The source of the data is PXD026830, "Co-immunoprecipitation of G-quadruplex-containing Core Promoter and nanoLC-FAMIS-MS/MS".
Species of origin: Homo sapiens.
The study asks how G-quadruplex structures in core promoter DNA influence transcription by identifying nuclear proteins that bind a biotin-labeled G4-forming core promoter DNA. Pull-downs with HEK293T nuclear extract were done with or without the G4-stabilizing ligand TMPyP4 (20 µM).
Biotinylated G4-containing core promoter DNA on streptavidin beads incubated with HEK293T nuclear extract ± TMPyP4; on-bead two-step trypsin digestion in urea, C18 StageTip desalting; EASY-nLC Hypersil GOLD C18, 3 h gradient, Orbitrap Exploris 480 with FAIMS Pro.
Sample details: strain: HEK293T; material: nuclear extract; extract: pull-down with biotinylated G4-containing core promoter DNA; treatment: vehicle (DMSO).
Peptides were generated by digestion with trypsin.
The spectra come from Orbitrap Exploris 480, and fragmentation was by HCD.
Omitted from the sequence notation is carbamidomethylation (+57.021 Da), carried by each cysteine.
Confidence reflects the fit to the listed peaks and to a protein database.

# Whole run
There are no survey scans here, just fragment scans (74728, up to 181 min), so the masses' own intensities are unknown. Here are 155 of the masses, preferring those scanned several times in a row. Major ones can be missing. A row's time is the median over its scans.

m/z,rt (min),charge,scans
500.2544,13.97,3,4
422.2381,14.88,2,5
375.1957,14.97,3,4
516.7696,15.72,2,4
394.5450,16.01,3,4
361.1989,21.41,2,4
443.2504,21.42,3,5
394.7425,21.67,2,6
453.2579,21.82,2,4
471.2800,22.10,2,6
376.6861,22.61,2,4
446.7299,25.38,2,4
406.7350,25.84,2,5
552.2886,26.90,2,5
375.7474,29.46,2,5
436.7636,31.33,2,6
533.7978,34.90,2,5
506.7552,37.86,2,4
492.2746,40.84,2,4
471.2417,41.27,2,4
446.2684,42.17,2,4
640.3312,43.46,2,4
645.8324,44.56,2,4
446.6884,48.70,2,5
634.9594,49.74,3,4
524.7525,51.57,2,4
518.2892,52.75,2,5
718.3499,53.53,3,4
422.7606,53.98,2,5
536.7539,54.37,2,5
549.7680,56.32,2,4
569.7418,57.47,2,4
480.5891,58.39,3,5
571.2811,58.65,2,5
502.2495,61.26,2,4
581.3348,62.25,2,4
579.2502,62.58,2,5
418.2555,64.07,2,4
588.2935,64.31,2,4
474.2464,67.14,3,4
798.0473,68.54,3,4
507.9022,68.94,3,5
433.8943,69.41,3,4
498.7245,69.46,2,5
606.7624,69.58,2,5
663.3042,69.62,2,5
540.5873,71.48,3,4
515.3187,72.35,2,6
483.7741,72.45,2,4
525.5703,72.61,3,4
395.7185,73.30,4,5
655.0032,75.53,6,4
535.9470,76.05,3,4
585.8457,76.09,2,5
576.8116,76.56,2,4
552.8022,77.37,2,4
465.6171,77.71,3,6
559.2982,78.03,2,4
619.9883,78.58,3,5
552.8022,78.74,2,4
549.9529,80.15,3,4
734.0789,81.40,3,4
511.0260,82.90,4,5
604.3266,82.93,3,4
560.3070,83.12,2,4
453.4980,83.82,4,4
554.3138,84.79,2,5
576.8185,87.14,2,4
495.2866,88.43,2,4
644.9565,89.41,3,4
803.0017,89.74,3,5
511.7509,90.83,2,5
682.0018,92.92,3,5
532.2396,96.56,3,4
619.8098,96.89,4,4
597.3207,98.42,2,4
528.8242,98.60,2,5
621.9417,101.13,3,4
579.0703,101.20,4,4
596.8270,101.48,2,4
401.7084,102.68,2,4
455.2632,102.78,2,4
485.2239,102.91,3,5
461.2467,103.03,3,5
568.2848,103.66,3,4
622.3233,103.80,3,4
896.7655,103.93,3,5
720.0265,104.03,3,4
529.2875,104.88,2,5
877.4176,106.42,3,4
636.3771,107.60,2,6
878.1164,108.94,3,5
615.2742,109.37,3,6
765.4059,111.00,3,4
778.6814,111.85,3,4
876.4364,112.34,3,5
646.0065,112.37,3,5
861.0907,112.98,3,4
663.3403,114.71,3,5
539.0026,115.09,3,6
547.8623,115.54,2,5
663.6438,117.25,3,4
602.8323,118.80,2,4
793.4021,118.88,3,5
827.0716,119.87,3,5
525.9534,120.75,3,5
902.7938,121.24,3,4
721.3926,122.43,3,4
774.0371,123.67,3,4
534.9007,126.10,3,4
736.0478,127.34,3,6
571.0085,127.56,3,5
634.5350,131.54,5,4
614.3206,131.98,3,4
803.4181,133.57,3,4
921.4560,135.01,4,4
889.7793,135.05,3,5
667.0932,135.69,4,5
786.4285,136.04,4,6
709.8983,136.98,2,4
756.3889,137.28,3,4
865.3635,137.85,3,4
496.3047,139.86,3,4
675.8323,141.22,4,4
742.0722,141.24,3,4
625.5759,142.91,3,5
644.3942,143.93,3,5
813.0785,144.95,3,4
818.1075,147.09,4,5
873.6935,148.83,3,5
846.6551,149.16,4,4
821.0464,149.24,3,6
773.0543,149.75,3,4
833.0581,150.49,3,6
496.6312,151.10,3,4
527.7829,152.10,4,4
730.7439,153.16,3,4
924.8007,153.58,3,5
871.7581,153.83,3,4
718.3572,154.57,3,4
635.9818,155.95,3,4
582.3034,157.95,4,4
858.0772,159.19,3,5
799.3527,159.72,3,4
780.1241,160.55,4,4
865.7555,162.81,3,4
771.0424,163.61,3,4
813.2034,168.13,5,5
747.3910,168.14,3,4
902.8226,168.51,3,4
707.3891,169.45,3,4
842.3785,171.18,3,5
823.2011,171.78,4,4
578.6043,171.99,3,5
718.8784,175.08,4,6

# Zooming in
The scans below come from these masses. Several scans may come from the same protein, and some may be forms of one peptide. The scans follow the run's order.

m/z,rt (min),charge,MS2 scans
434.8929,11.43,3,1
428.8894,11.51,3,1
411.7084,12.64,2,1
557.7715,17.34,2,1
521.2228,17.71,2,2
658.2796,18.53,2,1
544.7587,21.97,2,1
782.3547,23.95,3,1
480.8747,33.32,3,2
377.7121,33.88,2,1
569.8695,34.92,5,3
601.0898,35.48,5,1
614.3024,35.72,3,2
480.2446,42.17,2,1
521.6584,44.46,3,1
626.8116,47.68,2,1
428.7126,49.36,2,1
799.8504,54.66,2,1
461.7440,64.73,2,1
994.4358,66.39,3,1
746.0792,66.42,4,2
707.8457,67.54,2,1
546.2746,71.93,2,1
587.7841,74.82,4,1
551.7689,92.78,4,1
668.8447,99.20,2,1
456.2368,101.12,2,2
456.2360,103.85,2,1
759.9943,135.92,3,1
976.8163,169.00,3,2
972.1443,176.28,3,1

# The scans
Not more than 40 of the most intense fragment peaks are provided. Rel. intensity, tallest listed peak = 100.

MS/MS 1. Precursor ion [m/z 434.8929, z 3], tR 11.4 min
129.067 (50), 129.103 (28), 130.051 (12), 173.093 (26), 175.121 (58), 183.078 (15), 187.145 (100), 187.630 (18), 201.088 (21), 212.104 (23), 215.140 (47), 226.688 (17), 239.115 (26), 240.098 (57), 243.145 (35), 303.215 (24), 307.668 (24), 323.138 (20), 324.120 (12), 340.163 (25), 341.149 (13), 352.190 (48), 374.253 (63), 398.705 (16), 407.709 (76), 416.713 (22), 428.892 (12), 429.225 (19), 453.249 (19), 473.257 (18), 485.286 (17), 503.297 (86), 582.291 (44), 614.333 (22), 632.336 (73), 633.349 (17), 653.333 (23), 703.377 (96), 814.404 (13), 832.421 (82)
What it could be:
1) QQTLEAEEAKR | high
Source protein: Drebrin (DBN1, Q16643)
What each peak is: 187.145 internal TL-CO | 703.377 y(6) | 503.297 y(4) | 832.421 y(7) | 407.709 y(7)-H2O++ | 632.336 y(5) | 374.253 y(3) | 175.121 y(1) | 240.098 b(2)-NH3 | 352.190 y(6)++ | 215.140 internal TL | 582.291 b(5)-H2O | 243.145 y(4)-H2O++ | 239.115 b(2)-H2O | 173.093 internal EA-CO | 340.163 b(3)-H2O | 303.215 y(2) | 307.668 y(5)-H2O++ | 653.333 b(6)-H2O | 614.333 y(5)-H2O | 416.713 y(7)++ | 201.088 internal EA | 453.249 b(4)-H2O | 429.225 parent-NH3+++ | 473.257 y(8)++ | 187.630 y(3)++ | 485.286 y(4)-H2O | 183.078 internal EA-H2O | 341.149 b(3)-NH3 | 814.404 y(7)-H2O | 428.892 parent-H2O+++

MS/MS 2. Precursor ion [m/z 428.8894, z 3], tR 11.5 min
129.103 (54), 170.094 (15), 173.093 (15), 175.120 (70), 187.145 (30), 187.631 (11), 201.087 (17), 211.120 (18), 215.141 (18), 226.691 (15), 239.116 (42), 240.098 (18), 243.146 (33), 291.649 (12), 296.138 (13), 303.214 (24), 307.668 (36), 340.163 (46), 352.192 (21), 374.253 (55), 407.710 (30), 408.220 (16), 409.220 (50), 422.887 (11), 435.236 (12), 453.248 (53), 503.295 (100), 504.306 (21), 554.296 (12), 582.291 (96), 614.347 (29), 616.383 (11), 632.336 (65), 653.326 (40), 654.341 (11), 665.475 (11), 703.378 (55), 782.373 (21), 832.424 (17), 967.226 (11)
Relative to scan 1, the neutral mass is about 18.01 Da lighter. Recurring here: that scan's y(2), y(3), y(3)++, y(4), y(5), y(6), y(6)++ and y(7).
What it could be:
1) QQT[Dehydrated]LEAEEAKR | medium
2) QQTLE[Dehydrated]AEEAKR | very low
Source protein: Drebrin (DBN1, Q16643)
What each peak is under the best match: 503.295 y(4) | 582.291 b(5) | 175.120 y(1) | 632.336 y(5) | 703.378 y(6) | 374.253 y(3) | 453.248 b(4) | 340.163 b(3) | 239.116 b(2)-H2O | 653.326 b(6) | 307.668 y(5)-H2O++ | 243.146 y(4)-H2O++ | 407.710 y(7)-H2O++ | 303.214 y(2) | 782.373 b(7) | 352.192 y(6)++ | 240.098 b(2)-NH3 | 832.424 y(7) | 201.087 internal EA | 173.093 internal EA-CO | 554.296 a(5) | 435.236 b(4)-H2O | 187.631 y(3)++ | 422.887 parent-H2O+++

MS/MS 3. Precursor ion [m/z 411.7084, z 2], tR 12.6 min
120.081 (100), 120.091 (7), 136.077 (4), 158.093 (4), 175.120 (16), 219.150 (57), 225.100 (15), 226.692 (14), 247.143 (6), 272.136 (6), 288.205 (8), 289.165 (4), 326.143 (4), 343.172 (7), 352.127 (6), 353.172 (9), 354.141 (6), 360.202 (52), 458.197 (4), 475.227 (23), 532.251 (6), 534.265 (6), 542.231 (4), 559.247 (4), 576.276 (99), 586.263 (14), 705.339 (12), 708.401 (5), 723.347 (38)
What it could be:
1) VFTDANR | high
Source protein: POZ-, AT hook-, and zinc finger-containing protein 1 (PATZ1, Q9HBE1)
What each peak is: 120.081 F immonium | 576.276 y(5) | 219.150 a(2) | 360.202 y(3) | 723.347 y(6) | 475.227 y(4) | 175.120 y(1) | 705.339 y(6)-H2O | 353.172 y(6)-H2O++ | 343.172 y(3)-NH3 | 247.143 b(2) | 272.136 y(2)-NH3 | 534.265 b(5) | 559.247 y(5)-NH3 | 158.093 y(1)-NH3 | 289.165 y(2) | 458.197 y(4)-NH3

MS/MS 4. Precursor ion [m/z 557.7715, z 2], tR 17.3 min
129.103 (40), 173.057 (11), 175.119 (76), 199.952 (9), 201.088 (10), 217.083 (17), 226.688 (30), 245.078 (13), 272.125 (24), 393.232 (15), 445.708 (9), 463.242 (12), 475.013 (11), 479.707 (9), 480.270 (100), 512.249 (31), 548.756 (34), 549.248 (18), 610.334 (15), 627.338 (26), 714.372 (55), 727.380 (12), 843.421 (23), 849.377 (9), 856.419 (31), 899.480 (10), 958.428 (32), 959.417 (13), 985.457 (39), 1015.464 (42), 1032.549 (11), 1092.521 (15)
What it could be:
1) VGDESFPAHR | fairly high
Source protein: POZ-, AT hook-, and zinc finger-containing protein 1 (PATZ1, Q9HBE1)
What each peak is: 480.270 y(4) | 175.119 y(1) | 714.372 y(6) | 1015.464 y(9) | 129.103 a(2) | 627.338 y(5) | 272.125 b(3) | 843.421 y(7) | 217.083 internal ES | 245.078 internal DE | 463.242 y(4)-NH3 | 173.057 internal GD

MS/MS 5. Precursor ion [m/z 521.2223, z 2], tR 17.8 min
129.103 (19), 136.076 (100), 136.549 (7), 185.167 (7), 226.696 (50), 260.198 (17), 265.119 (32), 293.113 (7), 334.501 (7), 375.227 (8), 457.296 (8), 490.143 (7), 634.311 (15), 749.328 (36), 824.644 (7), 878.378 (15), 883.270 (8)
What it could be:
1) YEDGSDDLK | high
Source protein: Drebrin (DBN1, Q16643)
What each peak is: 136.076 Y immonium | 749.328 y(7) | 265.119 a(2) | 129.103 y(1)-H2O | 260.198 y(2) | 634.311 y(6) | 878.378 y(8) | 375.227 y(3) | 293.113 b(2)

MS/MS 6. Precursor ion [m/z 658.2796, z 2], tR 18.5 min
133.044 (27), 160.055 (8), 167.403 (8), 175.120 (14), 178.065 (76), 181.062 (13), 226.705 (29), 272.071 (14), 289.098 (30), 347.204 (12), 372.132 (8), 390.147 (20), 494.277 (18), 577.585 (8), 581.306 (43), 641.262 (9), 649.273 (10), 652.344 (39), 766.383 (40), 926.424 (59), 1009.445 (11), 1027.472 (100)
What it could be:
1) CQTCNASFATR | high
Source protein: POZ-, AT hook-, and zinc finger-containing protein 1 (PATZ1, Q9HBE1)
What each peak is: 1027.472 y(9) | 926.424 y(8) | 581.306 y(5) | 766.383 y(7) | 652.344 y(6) | 289.098 b(2) | 133.044 a(1) | 390.147 b(3) | 494.277 y(4) | 272.071 b(2)-NH3 | 175.120 y(1) | 347.204 y(3) | 1009.445 y(9)-H2O | 649.273 parent-H2O++ | 372.132 b(3)-H2O

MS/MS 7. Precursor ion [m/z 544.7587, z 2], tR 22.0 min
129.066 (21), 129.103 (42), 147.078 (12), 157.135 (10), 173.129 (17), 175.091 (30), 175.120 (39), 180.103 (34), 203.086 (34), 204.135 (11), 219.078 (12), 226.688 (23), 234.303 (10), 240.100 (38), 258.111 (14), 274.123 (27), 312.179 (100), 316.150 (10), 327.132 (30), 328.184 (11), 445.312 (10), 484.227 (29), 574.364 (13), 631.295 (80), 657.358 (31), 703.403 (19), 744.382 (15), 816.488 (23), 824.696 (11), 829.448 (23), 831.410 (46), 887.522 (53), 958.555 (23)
What it could be:
1) EQSIFGDHR | high
Source protein: Drebrin (DBN1, Q16643)
What each peak is: 312.179 y(2) | 631.295 y(5) | 831.410 y(7) | 175.120 y(1) | 240.100 b(2)-H2O | 327.132 b(3)-H2O | 484.227 y(4) | 744.382 y(6) | 258.111 b(2) | 316.150 y(5)++

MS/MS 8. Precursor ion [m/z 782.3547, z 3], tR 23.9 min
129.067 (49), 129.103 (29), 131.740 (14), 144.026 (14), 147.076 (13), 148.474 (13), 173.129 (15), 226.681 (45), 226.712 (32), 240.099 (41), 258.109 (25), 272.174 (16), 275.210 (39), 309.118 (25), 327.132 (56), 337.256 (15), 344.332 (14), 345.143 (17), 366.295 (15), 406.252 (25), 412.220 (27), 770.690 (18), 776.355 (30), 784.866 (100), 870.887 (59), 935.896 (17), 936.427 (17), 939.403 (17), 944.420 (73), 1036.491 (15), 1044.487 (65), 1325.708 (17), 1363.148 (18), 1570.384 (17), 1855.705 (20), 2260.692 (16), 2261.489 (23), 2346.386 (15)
What it could be:
1) EQSIFGDHRDEEEETHMKK | fairly high
Source protein: Drebrin (DBN1, Q16643)
What each peak is: 784.866 y(12)++ | 944.420 y(15)++ | 1044.487 y(17)++ | 870.887 y(14)++ | 327.132 b(3)-H2O | 240.099 b(2)-H2O | 275.210 y(2) | 776.355 parent-H2O+++ | 129.103 y(1)-H2O | 258.109 b(2) | 406.252 y(3) | 345.143 b(3)

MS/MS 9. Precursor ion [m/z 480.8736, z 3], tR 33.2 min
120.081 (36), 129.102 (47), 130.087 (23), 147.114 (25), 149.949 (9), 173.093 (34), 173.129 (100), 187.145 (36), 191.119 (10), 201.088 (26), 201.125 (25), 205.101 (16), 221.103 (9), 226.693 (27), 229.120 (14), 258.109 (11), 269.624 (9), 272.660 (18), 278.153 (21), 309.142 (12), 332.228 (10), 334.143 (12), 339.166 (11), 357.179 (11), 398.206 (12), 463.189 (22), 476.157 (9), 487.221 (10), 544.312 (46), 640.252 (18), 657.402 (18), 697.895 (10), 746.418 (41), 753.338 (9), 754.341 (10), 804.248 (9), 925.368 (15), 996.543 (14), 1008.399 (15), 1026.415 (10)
What it could be:
1) HRDEEEETHMK | fairly high
Source protein: Drebrin (DBN1, Q16643)
What each peak is: 129.102 y(1)-H2O | 147.114 y(1) | 130.087 y(1)-NH3 | 463.189 b(7)++ | 278.153 y(2) | 205.101 b(3)++ | 925.368 b(7) | 1008.399 b(8)-H2O | 334.143 b(5)++ | 1026.415 b(8) | 269.624 b(4)++

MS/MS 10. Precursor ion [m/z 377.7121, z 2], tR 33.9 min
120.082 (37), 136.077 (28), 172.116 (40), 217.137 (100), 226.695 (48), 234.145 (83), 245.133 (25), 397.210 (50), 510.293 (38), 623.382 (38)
What it could be:
1) LMLPPPS | low
Source protein: Voltage-dependent T-type calcium channel subunit alpha-1G (CACNA1G, O43497), if the peptide is right
What each peak is: 217.137 a(2) | 397.210 y(4) | 510.293 y(5) | 245.133 b(2)

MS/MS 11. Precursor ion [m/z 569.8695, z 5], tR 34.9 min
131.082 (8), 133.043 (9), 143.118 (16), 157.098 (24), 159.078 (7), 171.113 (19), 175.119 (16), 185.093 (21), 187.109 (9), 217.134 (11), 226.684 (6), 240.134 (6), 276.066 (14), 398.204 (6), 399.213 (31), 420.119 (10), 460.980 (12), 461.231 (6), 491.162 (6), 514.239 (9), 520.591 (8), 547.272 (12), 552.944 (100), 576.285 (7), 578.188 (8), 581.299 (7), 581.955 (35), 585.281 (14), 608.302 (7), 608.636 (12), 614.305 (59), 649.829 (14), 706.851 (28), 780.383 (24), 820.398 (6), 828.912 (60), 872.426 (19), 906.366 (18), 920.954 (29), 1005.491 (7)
What it could be:
1) VASASAGSCDVPSPFNHRPGSHLDSHR | high
Source protein: Drebrin (DBN1, Q16643)
What each peak is: 552.944 y(14)+++ | 828.912 y(14)++ | 614.305 y(16)+++ | 581.955 y(15)+++ | 399.213 y(3) | 920.954 y(16)++ | 706.851 y(12)++ | 157.098 internal PS-CO | 780.383 y(13)++ | 185.093 internal PS | 872.426 y(15)++ | 171.113 b(2) | 906.366 b(10) | 175.119 y(1) | 143.118 a(2) | 649.829 y(11)++ | 276.066 internal CD | 420.119 internal GSCD | 133.043 C(cam) immonium | 514.239 y(4) | 520.591 y(13)+++ | 131.082 internal AS-CO | 1005.491 y(9) | 159.078 internal AS | 581.299 y(10)++ | 398.204 b(5)-H2O | 240.134 b(3)-H2O | 820.398 y(14)-NH3++

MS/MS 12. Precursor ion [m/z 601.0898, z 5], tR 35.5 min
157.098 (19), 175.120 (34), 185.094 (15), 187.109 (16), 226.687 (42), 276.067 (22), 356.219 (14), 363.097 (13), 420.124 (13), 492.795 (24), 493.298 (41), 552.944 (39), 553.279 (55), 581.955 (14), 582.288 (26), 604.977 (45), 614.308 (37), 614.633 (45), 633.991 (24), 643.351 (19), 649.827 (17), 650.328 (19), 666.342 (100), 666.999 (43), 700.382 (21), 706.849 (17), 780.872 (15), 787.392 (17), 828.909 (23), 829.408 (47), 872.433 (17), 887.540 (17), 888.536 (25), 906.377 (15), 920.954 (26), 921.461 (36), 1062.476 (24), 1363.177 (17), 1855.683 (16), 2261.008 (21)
Relative to scan 11, this peptide measures about 156.10 Da heavier. Recurring here: that scan's y(11)++, y(12)++, y(14)++, y(14)+++, y(15)++, y(15)+++, y(16)++ and y(16)+++. Moved by the same mass: scan 11's b(10) to 1062.476 (b(11) here).
What it could be:
1) RVASASAGSCDVPSPFNHRPGSHLDSHR | fairly high
Source protein: Drebrin (DBN1, Q16643)
What each peak is: 553.279 y(14)+++ M+1 | 552.944 y(14)+++ | 614.308 y(16)+++ | 921.461 y(16)++ M+1 | 175.120 y(1) | 582.288 y(15)+++ M+1 | 920.954 y(16)++ | 1062.476 b(11) | 828.909 y(14)++ | 700.382 b(8) | 643.351 b(7) | 650.328 y(11)++ M+1 | 872.433 y(15)++ | 706.849 y(12)++ | 787.392 b(9) | 649.827 y(11)++ | 581.955 y(15)+++ | 363.097 internal SCD

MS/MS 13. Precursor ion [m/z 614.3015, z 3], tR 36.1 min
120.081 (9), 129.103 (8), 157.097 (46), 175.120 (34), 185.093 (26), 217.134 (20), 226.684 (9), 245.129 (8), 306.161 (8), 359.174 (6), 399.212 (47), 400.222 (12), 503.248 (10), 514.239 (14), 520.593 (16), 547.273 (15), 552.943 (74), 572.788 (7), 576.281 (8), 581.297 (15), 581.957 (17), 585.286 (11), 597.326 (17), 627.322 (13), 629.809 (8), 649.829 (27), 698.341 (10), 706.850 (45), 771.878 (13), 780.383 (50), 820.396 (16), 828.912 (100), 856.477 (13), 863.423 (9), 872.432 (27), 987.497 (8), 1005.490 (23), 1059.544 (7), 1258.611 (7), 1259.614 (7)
Compared with scan 11, the neutral mass is about 1004.43 Da lighter. The peaks in common include that scan's y(11)++, y(12)++, y(13)++, y(13)+++, y(14)++, y(14)+++, y(15)++ and y(15)+++.
What it could be:
1) PSPFNHRPGSHLDSHR | high
Source protein: Drebrin (DBN1, Q16643)
What each peak is: 828.912 y(14)++ | 552.943 y(14)+++ | 780.383 y(13)++ | 399.212 y(3) | 157.097 a(2) | 706.850 y(12)++ | 175.120 y(1) | 649.829 y(11)++ | 872.432 y(15)++ | 185.093 b(2) | 1005.490 y(9) | 217.134 internal PF-CO | 581.957 y(15)+++ | 820.396 y(14)-NH3++ | 520.593 y(13)+++ | 581.297 y(10)++ | 514.239 y(4) | 771.878 y(13)-NH3++ | 627.322 y(5) | 503.248 y(9)++ | 698.341 y(12)-NH3++ | 863.423 y(15)-H2O++ | 120.081 F immonium | 245.129 internal PF | 572.788 y(10)-NH3++ | 359.174 internal PFN

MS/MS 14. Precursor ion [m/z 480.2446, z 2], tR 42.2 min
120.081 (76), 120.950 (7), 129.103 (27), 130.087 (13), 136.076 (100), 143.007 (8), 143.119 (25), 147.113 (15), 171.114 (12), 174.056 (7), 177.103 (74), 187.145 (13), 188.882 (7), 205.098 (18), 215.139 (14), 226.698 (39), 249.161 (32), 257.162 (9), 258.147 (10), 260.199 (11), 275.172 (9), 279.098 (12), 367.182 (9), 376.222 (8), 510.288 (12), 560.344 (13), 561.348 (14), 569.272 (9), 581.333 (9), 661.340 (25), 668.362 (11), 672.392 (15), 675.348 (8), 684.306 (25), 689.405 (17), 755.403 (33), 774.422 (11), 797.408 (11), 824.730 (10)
What it could be:
1) GFSSASYLK | high
Source protein: POZ-, AT hook-, and zinc finger-containing protein 1 (PATZ1, Q9HBE1)
What each peak is: 136.076 Y immonium | 120.081 F immonium | 177.103 a(2) | 755.403 y(7) | 129.103 y(1)-H2O | 205.098 b(2) | 147.113 y(1) | 130.087 y(1)-NH3 | 510.288 y(4) | 260.199 y(2) | 668.362 y(6) | 581.333 y(5)

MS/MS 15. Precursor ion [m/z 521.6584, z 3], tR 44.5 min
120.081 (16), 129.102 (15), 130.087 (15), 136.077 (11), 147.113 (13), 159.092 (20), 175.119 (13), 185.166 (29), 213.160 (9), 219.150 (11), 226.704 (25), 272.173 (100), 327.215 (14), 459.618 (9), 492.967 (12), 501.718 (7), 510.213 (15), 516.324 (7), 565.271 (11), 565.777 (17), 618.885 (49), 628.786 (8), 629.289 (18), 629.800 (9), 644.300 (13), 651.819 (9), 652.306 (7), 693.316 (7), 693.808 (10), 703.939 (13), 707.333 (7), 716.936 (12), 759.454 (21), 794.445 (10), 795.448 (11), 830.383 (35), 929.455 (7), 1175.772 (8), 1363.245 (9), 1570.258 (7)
What it could be: unassigned

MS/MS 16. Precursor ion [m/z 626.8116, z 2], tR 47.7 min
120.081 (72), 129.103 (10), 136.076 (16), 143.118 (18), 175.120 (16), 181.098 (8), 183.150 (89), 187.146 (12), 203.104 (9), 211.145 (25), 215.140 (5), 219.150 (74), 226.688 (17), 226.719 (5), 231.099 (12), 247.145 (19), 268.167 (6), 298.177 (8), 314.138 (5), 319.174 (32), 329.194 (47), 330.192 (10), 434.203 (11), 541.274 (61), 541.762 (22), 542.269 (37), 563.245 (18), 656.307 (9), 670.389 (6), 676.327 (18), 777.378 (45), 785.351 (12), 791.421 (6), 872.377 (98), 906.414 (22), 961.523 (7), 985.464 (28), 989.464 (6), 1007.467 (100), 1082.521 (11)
What it could be:
1) GLPISEDPDGPR | high
Source protein: POZ-, AT hook-, and zinc finger-containing protein 1 (PATZ1, Q9HBE1)
What each peak is: 872.377 y(8) | 541.274 y(5) | 329.194 y(3) | 985.464 y(9) | 906.414 b(9)-H2O | 541.762 y(10)++ | 143.118 a(2) | 175.120 y(1) | 785.351 y(7) | 1082.521 y(10) | 656.307 y(6) | 298.177 internal PIS | 268.167 b(3)

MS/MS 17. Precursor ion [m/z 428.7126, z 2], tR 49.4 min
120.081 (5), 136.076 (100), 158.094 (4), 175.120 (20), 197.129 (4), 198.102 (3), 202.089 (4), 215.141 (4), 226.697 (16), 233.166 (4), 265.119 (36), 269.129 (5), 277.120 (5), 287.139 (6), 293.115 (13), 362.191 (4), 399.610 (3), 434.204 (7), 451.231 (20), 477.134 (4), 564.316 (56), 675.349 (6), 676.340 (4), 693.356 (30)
What it could be: no confident match

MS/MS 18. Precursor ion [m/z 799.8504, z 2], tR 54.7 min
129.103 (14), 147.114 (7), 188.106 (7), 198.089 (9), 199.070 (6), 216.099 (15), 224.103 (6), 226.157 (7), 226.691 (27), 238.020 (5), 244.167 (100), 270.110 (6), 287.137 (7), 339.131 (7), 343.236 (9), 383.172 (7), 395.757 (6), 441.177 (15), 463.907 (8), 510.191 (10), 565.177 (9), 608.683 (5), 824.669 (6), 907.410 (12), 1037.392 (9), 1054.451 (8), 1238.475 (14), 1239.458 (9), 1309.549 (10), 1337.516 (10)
What it could be:
1) QSANGSFSCDMAVPK | high
Source protein: POZ-, AT hook-, and zinc finger-containing protein 1 (PATZ1, Q9HBE1)
What each peak is: 244.167 y(2) | 216.099 b(2) | 441.177 b(5)-NH3 | 1238.475 b(12)-H2O | 129.103 y(1)-H2O | 907.410 y(8) | 343.236 y(3) | 198.089 b(2)-H2O | 1239.458 b(12)-NH3 | 383.172 b(4)-H2O | 226.157 y(2)-H2O | 287.137 b(3) | 147.114 y(1) | 188.106 a(2) | 199.070 b(2)-NH3 | 270.110 b(3)-NH3

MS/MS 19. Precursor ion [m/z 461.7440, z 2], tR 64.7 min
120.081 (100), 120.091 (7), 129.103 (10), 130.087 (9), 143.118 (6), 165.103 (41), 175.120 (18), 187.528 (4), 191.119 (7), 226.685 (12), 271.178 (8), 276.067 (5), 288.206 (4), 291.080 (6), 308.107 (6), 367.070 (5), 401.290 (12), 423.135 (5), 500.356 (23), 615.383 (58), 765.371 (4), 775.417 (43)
What it could be:
1) FCDVLLR | high
Source protein: POZ-, AT hook-, and zinc finger-containing protein 1 (PATZ1, Q9HBE1)
What each peak is: 120.081 F immonium | 615.383 y(5) | 775.417 y(6) | 500.356 y(4) | 175.120 y(1) | 401.290 y(3) | 271.178 y(2)-NH3 | 308.107 b(2) | 423.135 b(3) | 276.067 internal CD | 288.206 y(2)

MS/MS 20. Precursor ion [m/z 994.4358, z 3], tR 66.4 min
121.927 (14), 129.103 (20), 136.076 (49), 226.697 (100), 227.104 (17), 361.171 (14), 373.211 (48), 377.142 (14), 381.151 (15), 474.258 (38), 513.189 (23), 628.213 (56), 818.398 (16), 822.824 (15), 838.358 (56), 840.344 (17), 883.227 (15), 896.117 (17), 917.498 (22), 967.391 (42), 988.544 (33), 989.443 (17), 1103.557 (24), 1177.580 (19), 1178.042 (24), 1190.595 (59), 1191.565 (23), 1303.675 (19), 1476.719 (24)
What it could be:
1) CSHQDPIESSDSYGDLSDASDLKTPEK | fairly high
Source protein: POZ-, AT hook-, and zinc finger-containing protein 1 (PATZ1, Q9HBE1)
What each peak is: 1190.595 y(11) | 838.358 b(7) | 628.213 b(5) | 136.076 Y immonium | 373.211 y(3) | 967.391 b(8) | 474.258 y(4) | 988.544 y(9) | 1103.557 y(10) | 513.189 b(4) | 917.498 y(8) | 129.103 y(1)-H2O | 1303.675 y(12) | 227.104 internal PE | 381.151 internal HQD

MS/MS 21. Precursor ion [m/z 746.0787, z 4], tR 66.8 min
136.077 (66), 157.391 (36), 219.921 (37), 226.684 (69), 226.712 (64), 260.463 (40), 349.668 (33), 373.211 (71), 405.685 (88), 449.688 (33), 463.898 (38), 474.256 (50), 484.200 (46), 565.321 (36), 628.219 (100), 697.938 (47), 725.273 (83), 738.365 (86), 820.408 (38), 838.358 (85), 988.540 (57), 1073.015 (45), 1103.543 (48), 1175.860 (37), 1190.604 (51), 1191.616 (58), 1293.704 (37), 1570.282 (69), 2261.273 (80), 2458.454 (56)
Same neutral mass as scan 20, in a different charge state and at about the same time. The peaks in common include that scan's b(5), b(7), y(3), y(4), y(9) and y(11).
What it could be:
1) CSHQDPIESSDSYGDLSDASDLKTPEK | fairly high
Source protein: POZ-, AT hook-, and zinc finger-containing protein 1 (PATZ1, Q9HBE1)
What each peak is: 628.219 b(5) | 738.365 y(14)++ | 838.358 b(7) | 725.273 b(6) | 373.211 y(3) | 136.077 Y immonium | 1191.616 y(11) M+1 | 988.540 y(9) | 1190.604 y(11) | 474.256 y(4) | 484.200 b(8)++

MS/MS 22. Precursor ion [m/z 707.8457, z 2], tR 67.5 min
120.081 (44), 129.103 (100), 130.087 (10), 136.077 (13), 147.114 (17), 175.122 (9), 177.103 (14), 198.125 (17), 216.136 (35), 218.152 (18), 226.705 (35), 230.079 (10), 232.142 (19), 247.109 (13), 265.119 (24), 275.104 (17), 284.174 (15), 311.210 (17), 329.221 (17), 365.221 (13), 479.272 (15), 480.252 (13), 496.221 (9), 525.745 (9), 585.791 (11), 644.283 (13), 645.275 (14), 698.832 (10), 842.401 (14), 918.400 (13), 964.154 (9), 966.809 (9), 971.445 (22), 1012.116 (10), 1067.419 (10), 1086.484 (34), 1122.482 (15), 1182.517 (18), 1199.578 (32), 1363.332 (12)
What it could be:
1) SKLDEFTNDFAK | high
Source protein: E3 ubiquitin-protein ligase RBBP6 (RBBP6, Q7Z6E9)
What each peak is: 129.103 y(1)-H2O | 120.081 F immonium | 216.136 b(2) | 1086.484 y(9) | 1199.578 y(10) | 971.445 y(8) | 218.152 y(2) | 147.114 y(1) | 198.125 b(2)-H2O | 329.221 b(3) | 311.210 b(3)-H2O | 365.221 y(3) | 480.252 y(4) | 230.079 internal ND | 130.087 y(1)-NH3 | 525.745 b(9)++

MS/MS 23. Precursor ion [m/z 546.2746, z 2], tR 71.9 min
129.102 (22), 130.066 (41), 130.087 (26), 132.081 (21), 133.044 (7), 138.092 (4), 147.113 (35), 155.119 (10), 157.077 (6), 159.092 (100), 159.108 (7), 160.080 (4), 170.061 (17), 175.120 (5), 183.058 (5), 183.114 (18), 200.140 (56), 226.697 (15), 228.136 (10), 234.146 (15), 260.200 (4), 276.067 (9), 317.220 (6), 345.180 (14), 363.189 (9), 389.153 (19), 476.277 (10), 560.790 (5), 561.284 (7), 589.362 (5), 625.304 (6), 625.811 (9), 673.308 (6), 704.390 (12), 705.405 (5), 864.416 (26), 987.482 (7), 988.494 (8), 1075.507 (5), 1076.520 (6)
What it could be:
1) NLCDIIESK | high
Source protein: CASP8-associated protein 2 (CASP8AP2, Q9UKL3)
What each peak is: 200.140 a(2) | 147.113 y(1) | 864.416 y(7) | 130.087 y(1)-NH3 | 129.102 y(1)-H2O | 389.153 internal LCD | 234.146 y(2) | 345.180 y(3)-H2O | 704.390 y(6) | 228.136 b(2) | 476.277 y(4) | 363.189 y(3) | 133.044 C(cam) immonium | 589.362 y(5)

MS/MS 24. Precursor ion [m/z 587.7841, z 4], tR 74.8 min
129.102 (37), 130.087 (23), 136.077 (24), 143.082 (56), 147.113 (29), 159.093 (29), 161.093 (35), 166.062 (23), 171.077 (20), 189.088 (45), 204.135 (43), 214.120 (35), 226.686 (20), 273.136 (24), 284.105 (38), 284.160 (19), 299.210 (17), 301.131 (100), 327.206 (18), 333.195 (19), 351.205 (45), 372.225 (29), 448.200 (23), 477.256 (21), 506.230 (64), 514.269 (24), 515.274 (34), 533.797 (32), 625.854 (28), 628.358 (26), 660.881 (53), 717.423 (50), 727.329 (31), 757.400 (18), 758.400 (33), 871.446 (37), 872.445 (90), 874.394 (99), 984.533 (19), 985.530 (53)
What it could be:
1) KSESEVEEAAAIIAQRPDNPR + a calcium ion in place of two protons (+37.947 Da) (site open) | low
2) QSRLCMVRPCEADLEENIK | very low
Source protein: Drebrin (DBN1, Q16643), if the peptide is right
What each peak is under the best match: 533.797 y(9)++ | 625.854 y(11)++ | 477.256 y(8)++

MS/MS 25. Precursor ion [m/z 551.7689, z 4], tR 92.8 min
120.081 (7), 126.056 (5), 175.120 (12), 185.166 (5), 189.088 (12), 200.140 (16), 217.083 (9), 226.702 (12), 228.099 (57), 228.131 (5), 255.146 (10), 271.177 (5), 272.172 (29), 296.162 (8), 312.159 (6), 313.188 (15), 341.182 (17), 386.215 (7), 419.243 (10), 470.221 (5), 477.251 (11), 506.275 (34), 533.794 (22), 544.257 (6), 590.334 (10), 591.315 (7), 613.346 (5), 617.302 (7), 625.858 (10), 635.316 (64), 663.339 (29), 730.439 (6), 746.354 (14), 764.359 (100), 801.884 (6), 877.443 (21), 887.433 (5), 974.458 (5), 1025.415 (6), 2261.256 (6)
What it could be:
1) SESEVEEAAAIIAQRPDNPR, carrying a sodium ion in place of a proton (+21.982 Da) at an undetermined site | low
Source protein: Drebrin (DBN1, Q16643), if the peptide is right
What each peak is: 272.172 y(2) | 663.339 y(18)+++ | 533.794 y(9)++ | 877.443 y(16)-H2O++ | 313.188 internal IAQ | 189.088 a(2) | 175.120 y(1) | 477.251 y(8)++ | 590.334 y(10)++ | 625.858 y(11)++ | 255.146 y(2)-NH3 | 217.083 b(2) | 386.215 y(3) | 591.315 y(16)+++ | 1025.415 b(10)

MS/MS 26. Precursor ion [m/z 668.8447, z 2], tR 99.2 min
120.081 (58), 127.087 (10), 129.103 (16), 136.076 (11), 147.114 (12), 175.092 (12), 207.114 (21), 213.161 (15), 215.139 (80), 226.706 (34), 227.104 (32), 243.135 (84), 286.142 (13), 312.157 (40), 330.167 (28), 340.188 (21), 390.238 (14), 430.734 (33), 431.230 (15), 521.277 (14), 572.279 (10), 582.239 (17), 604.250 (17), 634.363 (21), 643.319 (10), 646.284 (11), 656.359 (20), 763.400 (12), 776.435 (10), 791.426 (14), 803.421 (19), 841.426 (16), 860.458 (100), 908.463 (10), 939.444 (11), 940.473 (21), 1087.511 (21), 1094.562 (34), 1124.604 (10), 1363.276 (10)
What it could be:
1) LESFPELMTAAK | high
Source protein: POZ-, AT hook-, and zinc finger-containing protein 1 (PATZ1, Q9HBE1)
What each peak is: 860.458 y(8) | 243.135 b(2) | 215.139 a(2) | 120.081 F immonium | 312.157 b(3)-H2O | 1094.562 y(10) | 430.734 y(8)++ | 227.104 internal PE | 330.167 b(3) | 340.188 internal PEL | 634.363 y(6) | 129.103 y(1)-H2O | 390.238 y(4) | 521.277 y(5) | 147.114 y(1) | 763.400 y(7) | 572.279 internal PELMT | 643.319 internal PELMTA

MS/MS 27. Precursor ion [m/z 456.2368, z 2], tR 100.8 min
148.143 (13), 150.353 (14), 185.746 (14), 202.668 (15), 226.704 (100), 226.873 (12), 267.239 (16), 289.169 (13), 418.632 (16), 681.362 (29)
What it could be:
1) MVNEYKK | low
Source protein: Myeloid cell nuclear differentiation antigen (MNDA, P41218), if the peptide is right
What each peak is: 681.362 y(5)

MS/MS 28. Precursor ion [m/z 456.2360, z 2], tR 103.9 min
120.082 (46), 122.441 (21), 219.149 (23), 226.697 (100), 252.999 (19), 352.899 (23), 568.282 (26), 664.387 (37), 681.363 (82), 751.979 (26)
What it could be:
1) MVNEYKK | low
Source protein: Myeloid cell nuclear differentiation antigen (MNDA, P41218), if the peptide is right
What each peak is: 681.363 y(5)

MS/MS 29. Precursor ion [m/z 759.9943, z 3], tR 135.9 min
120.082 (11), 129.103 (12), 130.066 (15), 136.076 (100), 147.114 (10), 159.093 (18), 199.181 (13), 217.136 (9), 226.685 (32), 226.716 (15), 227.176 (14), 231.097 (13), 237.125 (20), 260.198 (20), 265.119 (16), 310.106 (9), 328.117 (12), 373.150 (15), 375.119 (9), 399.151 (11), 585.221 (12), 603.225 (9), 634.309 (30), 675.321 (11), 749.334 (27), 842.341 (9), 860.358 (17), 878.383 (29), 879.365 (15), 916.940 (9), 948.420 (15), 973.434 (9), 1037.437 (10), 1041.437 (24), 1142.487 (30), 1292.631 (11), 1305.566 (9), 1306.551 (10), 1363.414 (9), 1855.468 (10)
Against scan 5, the neutral mass is about 1236.53 Da heavier. Shared peaks include scan 5's y(2), y(6), y(7) and y(8).
What it could be:
1) EESAADWALYTYEDGSDDLK | high
Source protein: Drebrin (DBN1, Q16643)
What each peak is: 136.076 Y immonium | 634.309 y(6) | 1142.487 y(10) | 878.383 y(8) | 749.334 y(7) | 1041.437 y(9) | 237.125 internal YT-CO | 260.198 y(2) | 159.093 W immonium | 860.358 b(8) | 265.119 internal YT | 373.150 internal ADW | 231.097 a(2) | 585.221 b(6)-H2O | 328.117 b(3)-H2O | 129.103 y(1)-H2O | 399.151 b(4)-H2O | 147.114 y(1) | 603.225 b(6) | 1305.566 y(11) | 973.434 b(9) | 375.119 internal DGSD | 842.341 b(8)-H2O

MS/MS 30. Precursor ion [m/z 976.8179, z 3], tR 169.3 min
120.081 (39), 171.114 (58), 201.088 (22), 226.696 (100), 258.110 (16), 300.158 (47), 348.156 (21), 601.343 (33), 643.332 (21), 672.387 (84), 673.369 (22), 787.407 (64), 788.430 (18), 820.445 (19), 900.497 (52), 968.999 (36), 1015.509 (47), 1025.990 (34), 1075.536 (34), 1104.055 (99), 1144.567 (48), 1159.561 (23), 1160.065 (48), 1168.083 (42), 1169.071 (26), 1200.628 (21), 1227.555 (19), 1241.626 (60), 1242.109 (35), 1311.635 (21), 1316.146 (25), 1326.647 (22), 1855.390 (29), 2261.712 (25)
What it could be:
1) VAEFFQGVDVIVNASSVEDIDAGAIGQR plus a sodium ion in place of a proton (+21.982 Da), site not determined | fairly high
Source protein: Drebrin (DBN1, Q16643)
What each peak is: 1104.055 y(22)++ | 672.387 y(7) | 787.407 y(8) | 1241.626 y(24)++ | 171.114 b(2) | 900.497 y(9) | 1160.065 y(23)-NH3++ M+1 | 1144.567 y(11) | 1015.509 y(10) | 300.158 b(3) | 1168.083 y(23)++ | 120.081 F immonium | 1025.990 y(20)++ | 1075.536 y(21)++ | 601.343 y(6) | 1159.561 y(23)-NH3++ | 1326.647 b(12) | 201.088 internal AE | 348.156 internal AEF

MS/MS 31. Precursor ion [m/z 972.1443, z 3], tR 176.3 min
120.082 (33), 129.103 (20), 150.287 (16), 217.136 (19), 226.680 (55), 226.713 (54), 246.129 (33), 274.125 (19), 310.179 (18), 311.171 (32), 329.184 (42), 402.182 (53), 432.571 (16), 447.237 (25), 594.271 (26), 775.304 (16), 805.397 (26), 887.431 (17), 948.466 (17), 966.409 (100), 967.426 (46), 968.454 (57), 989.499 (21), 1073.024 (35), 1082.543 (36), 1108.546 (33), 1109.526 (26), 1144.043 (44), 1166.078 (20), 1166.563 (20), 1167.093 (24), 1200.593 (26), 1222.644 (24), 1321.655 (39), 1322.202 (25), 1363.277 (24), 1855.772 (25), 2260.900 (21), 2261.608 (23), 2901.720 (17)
What it could be:
1) CLQILAAGLFLPGSVGITDPCESGNFR with a sodium ion in place of a proton (+21.982 Da); the site is not settled | low
Source protein: Interleukin enhancer-binding factor 2 (ILF2, Q12905), if the peptide is right
What each peak is: 966.409 y(8) | 402.182 b(3) | 1144.043 y(22)++ | 1073.024 y(20)++ | 1108.546 y(21)++ | 246.129 a(2) | 120.082 F immonium | 1200.593 y(23)++ | 274.125 b(2)

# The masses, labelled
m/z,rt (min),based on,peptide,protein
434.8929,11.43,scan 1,QQTLEAEEAKR,DBN1
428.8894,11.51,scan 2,QQT[Dehydrated]LEAEEAKR (site uncertain),DBN1
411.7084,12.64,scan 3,VFTDANR,PATZ1
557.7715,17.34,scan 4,VGDESFPAHR,PATZ1
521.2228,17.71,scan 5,YEDGSDDLK,DBN1
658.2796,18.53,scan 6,CQTCNASFATR,PATZ1
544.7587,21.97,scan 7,EQSIFGDHR,DBN1
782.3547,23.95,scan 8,EQSIFGDHRDEEEETHMKK,DBN1
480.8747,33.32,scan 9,HRDEEEETHMK,DBN1
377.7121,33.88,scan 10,LMLPPPS (uncertain),"CACNA1G, if the peptide is right"
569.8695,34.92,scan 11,VASASAGSCDVPSPFNHRPGSHLDSHR,DBN1
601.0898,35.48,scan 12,RVASASAGSCDVPSPFNHRPGSHLDSHR,DBN1
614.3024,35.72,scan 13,PSPFNHRPGSHLDSHR,DBN1
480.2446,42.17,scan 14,GFSSASYLK,PATZ1
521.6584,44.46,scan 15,unknown,-
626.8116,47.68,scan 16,GLPISEDPDGPR,PATZ1
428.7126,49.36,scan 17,unknown,-
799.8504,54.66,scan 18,QSANGSFSCDMAVPK,PATZ1
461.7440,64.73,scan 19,FCDVLLR,PATZ1
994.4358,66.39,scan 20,CSHQDPIESSDSYGDLSDASDLKTPEK,PATZ1
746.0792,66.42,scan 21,CSHQDPIESSDSYGDLSDASDLKTPEK,PATZ1
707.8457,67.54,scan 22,SKLDEFTNDFAK,RBBP6
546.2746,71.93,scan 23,NLCDIIESK,CASP8AP2
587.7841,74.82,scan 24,KSESEVEEAAAIIAQRPDNPR with a calcium ion in place of two protons (+37.947 Da) (unlocalised) (only a guess),"DBN1, if the peptide is right"
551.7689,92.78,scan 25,"SESEVEEAAAIIAQRPDNPR and a sodium ion in place of a proton (+21.982 Da), position not fixed by the fragments (only a guess)","DBN1, if the peptide is right"
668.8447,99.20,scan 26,LESFPELMTAAK,PATZ1
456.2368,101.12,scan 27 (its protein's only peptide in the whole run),MVNEYKK (uncertain),"MNDA, if the peptide is right (rests on one peptide)"
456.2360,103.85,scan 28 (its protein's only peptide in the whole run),MVNEYKK (uncertain),"MNDA, if the peptide is right (rests on one peptide)"
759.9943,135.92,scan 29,EESAADWALYTYEDGSDDLK,DBN1
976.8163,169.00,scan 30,"VAEFFQGVDVIVNASSVEDIDAGAIGQR plus a sodium ion in place of a proton (+21.982 Da), site not determined",DBN1
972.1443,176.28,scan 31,"CLQILAAGLFLPGSVGITDPCESGNFR and a sodium ion in place of a proton (+21.982 Da), position not fixed by the fragments (only a guess)","ILF2, if the peptide is right"

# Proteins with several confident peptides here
- Scans 1, 2, 5, 7, 8, 9, 11, 12, 13, 29 and 30: 10 peptides of Drebrin (DBN1, Q16643). These scans cover residues 23-42, 105-132, 239-249, 253-271 and 299-326 of its 649 residues. Scans 24 and 25 may belong here too.
- Scans 3, 4, 6, 14, 16, 18, 19, 20, 21 and 26: 9 peptides of POZ-, AT hook-, and zinc finger-containing protein 1 (PATZ1, Q9HBE1). These scans cover residues 40-56, 130-141, 300-306, 335-346, 444-454, 503-511 and 553-594 of its 687 residues.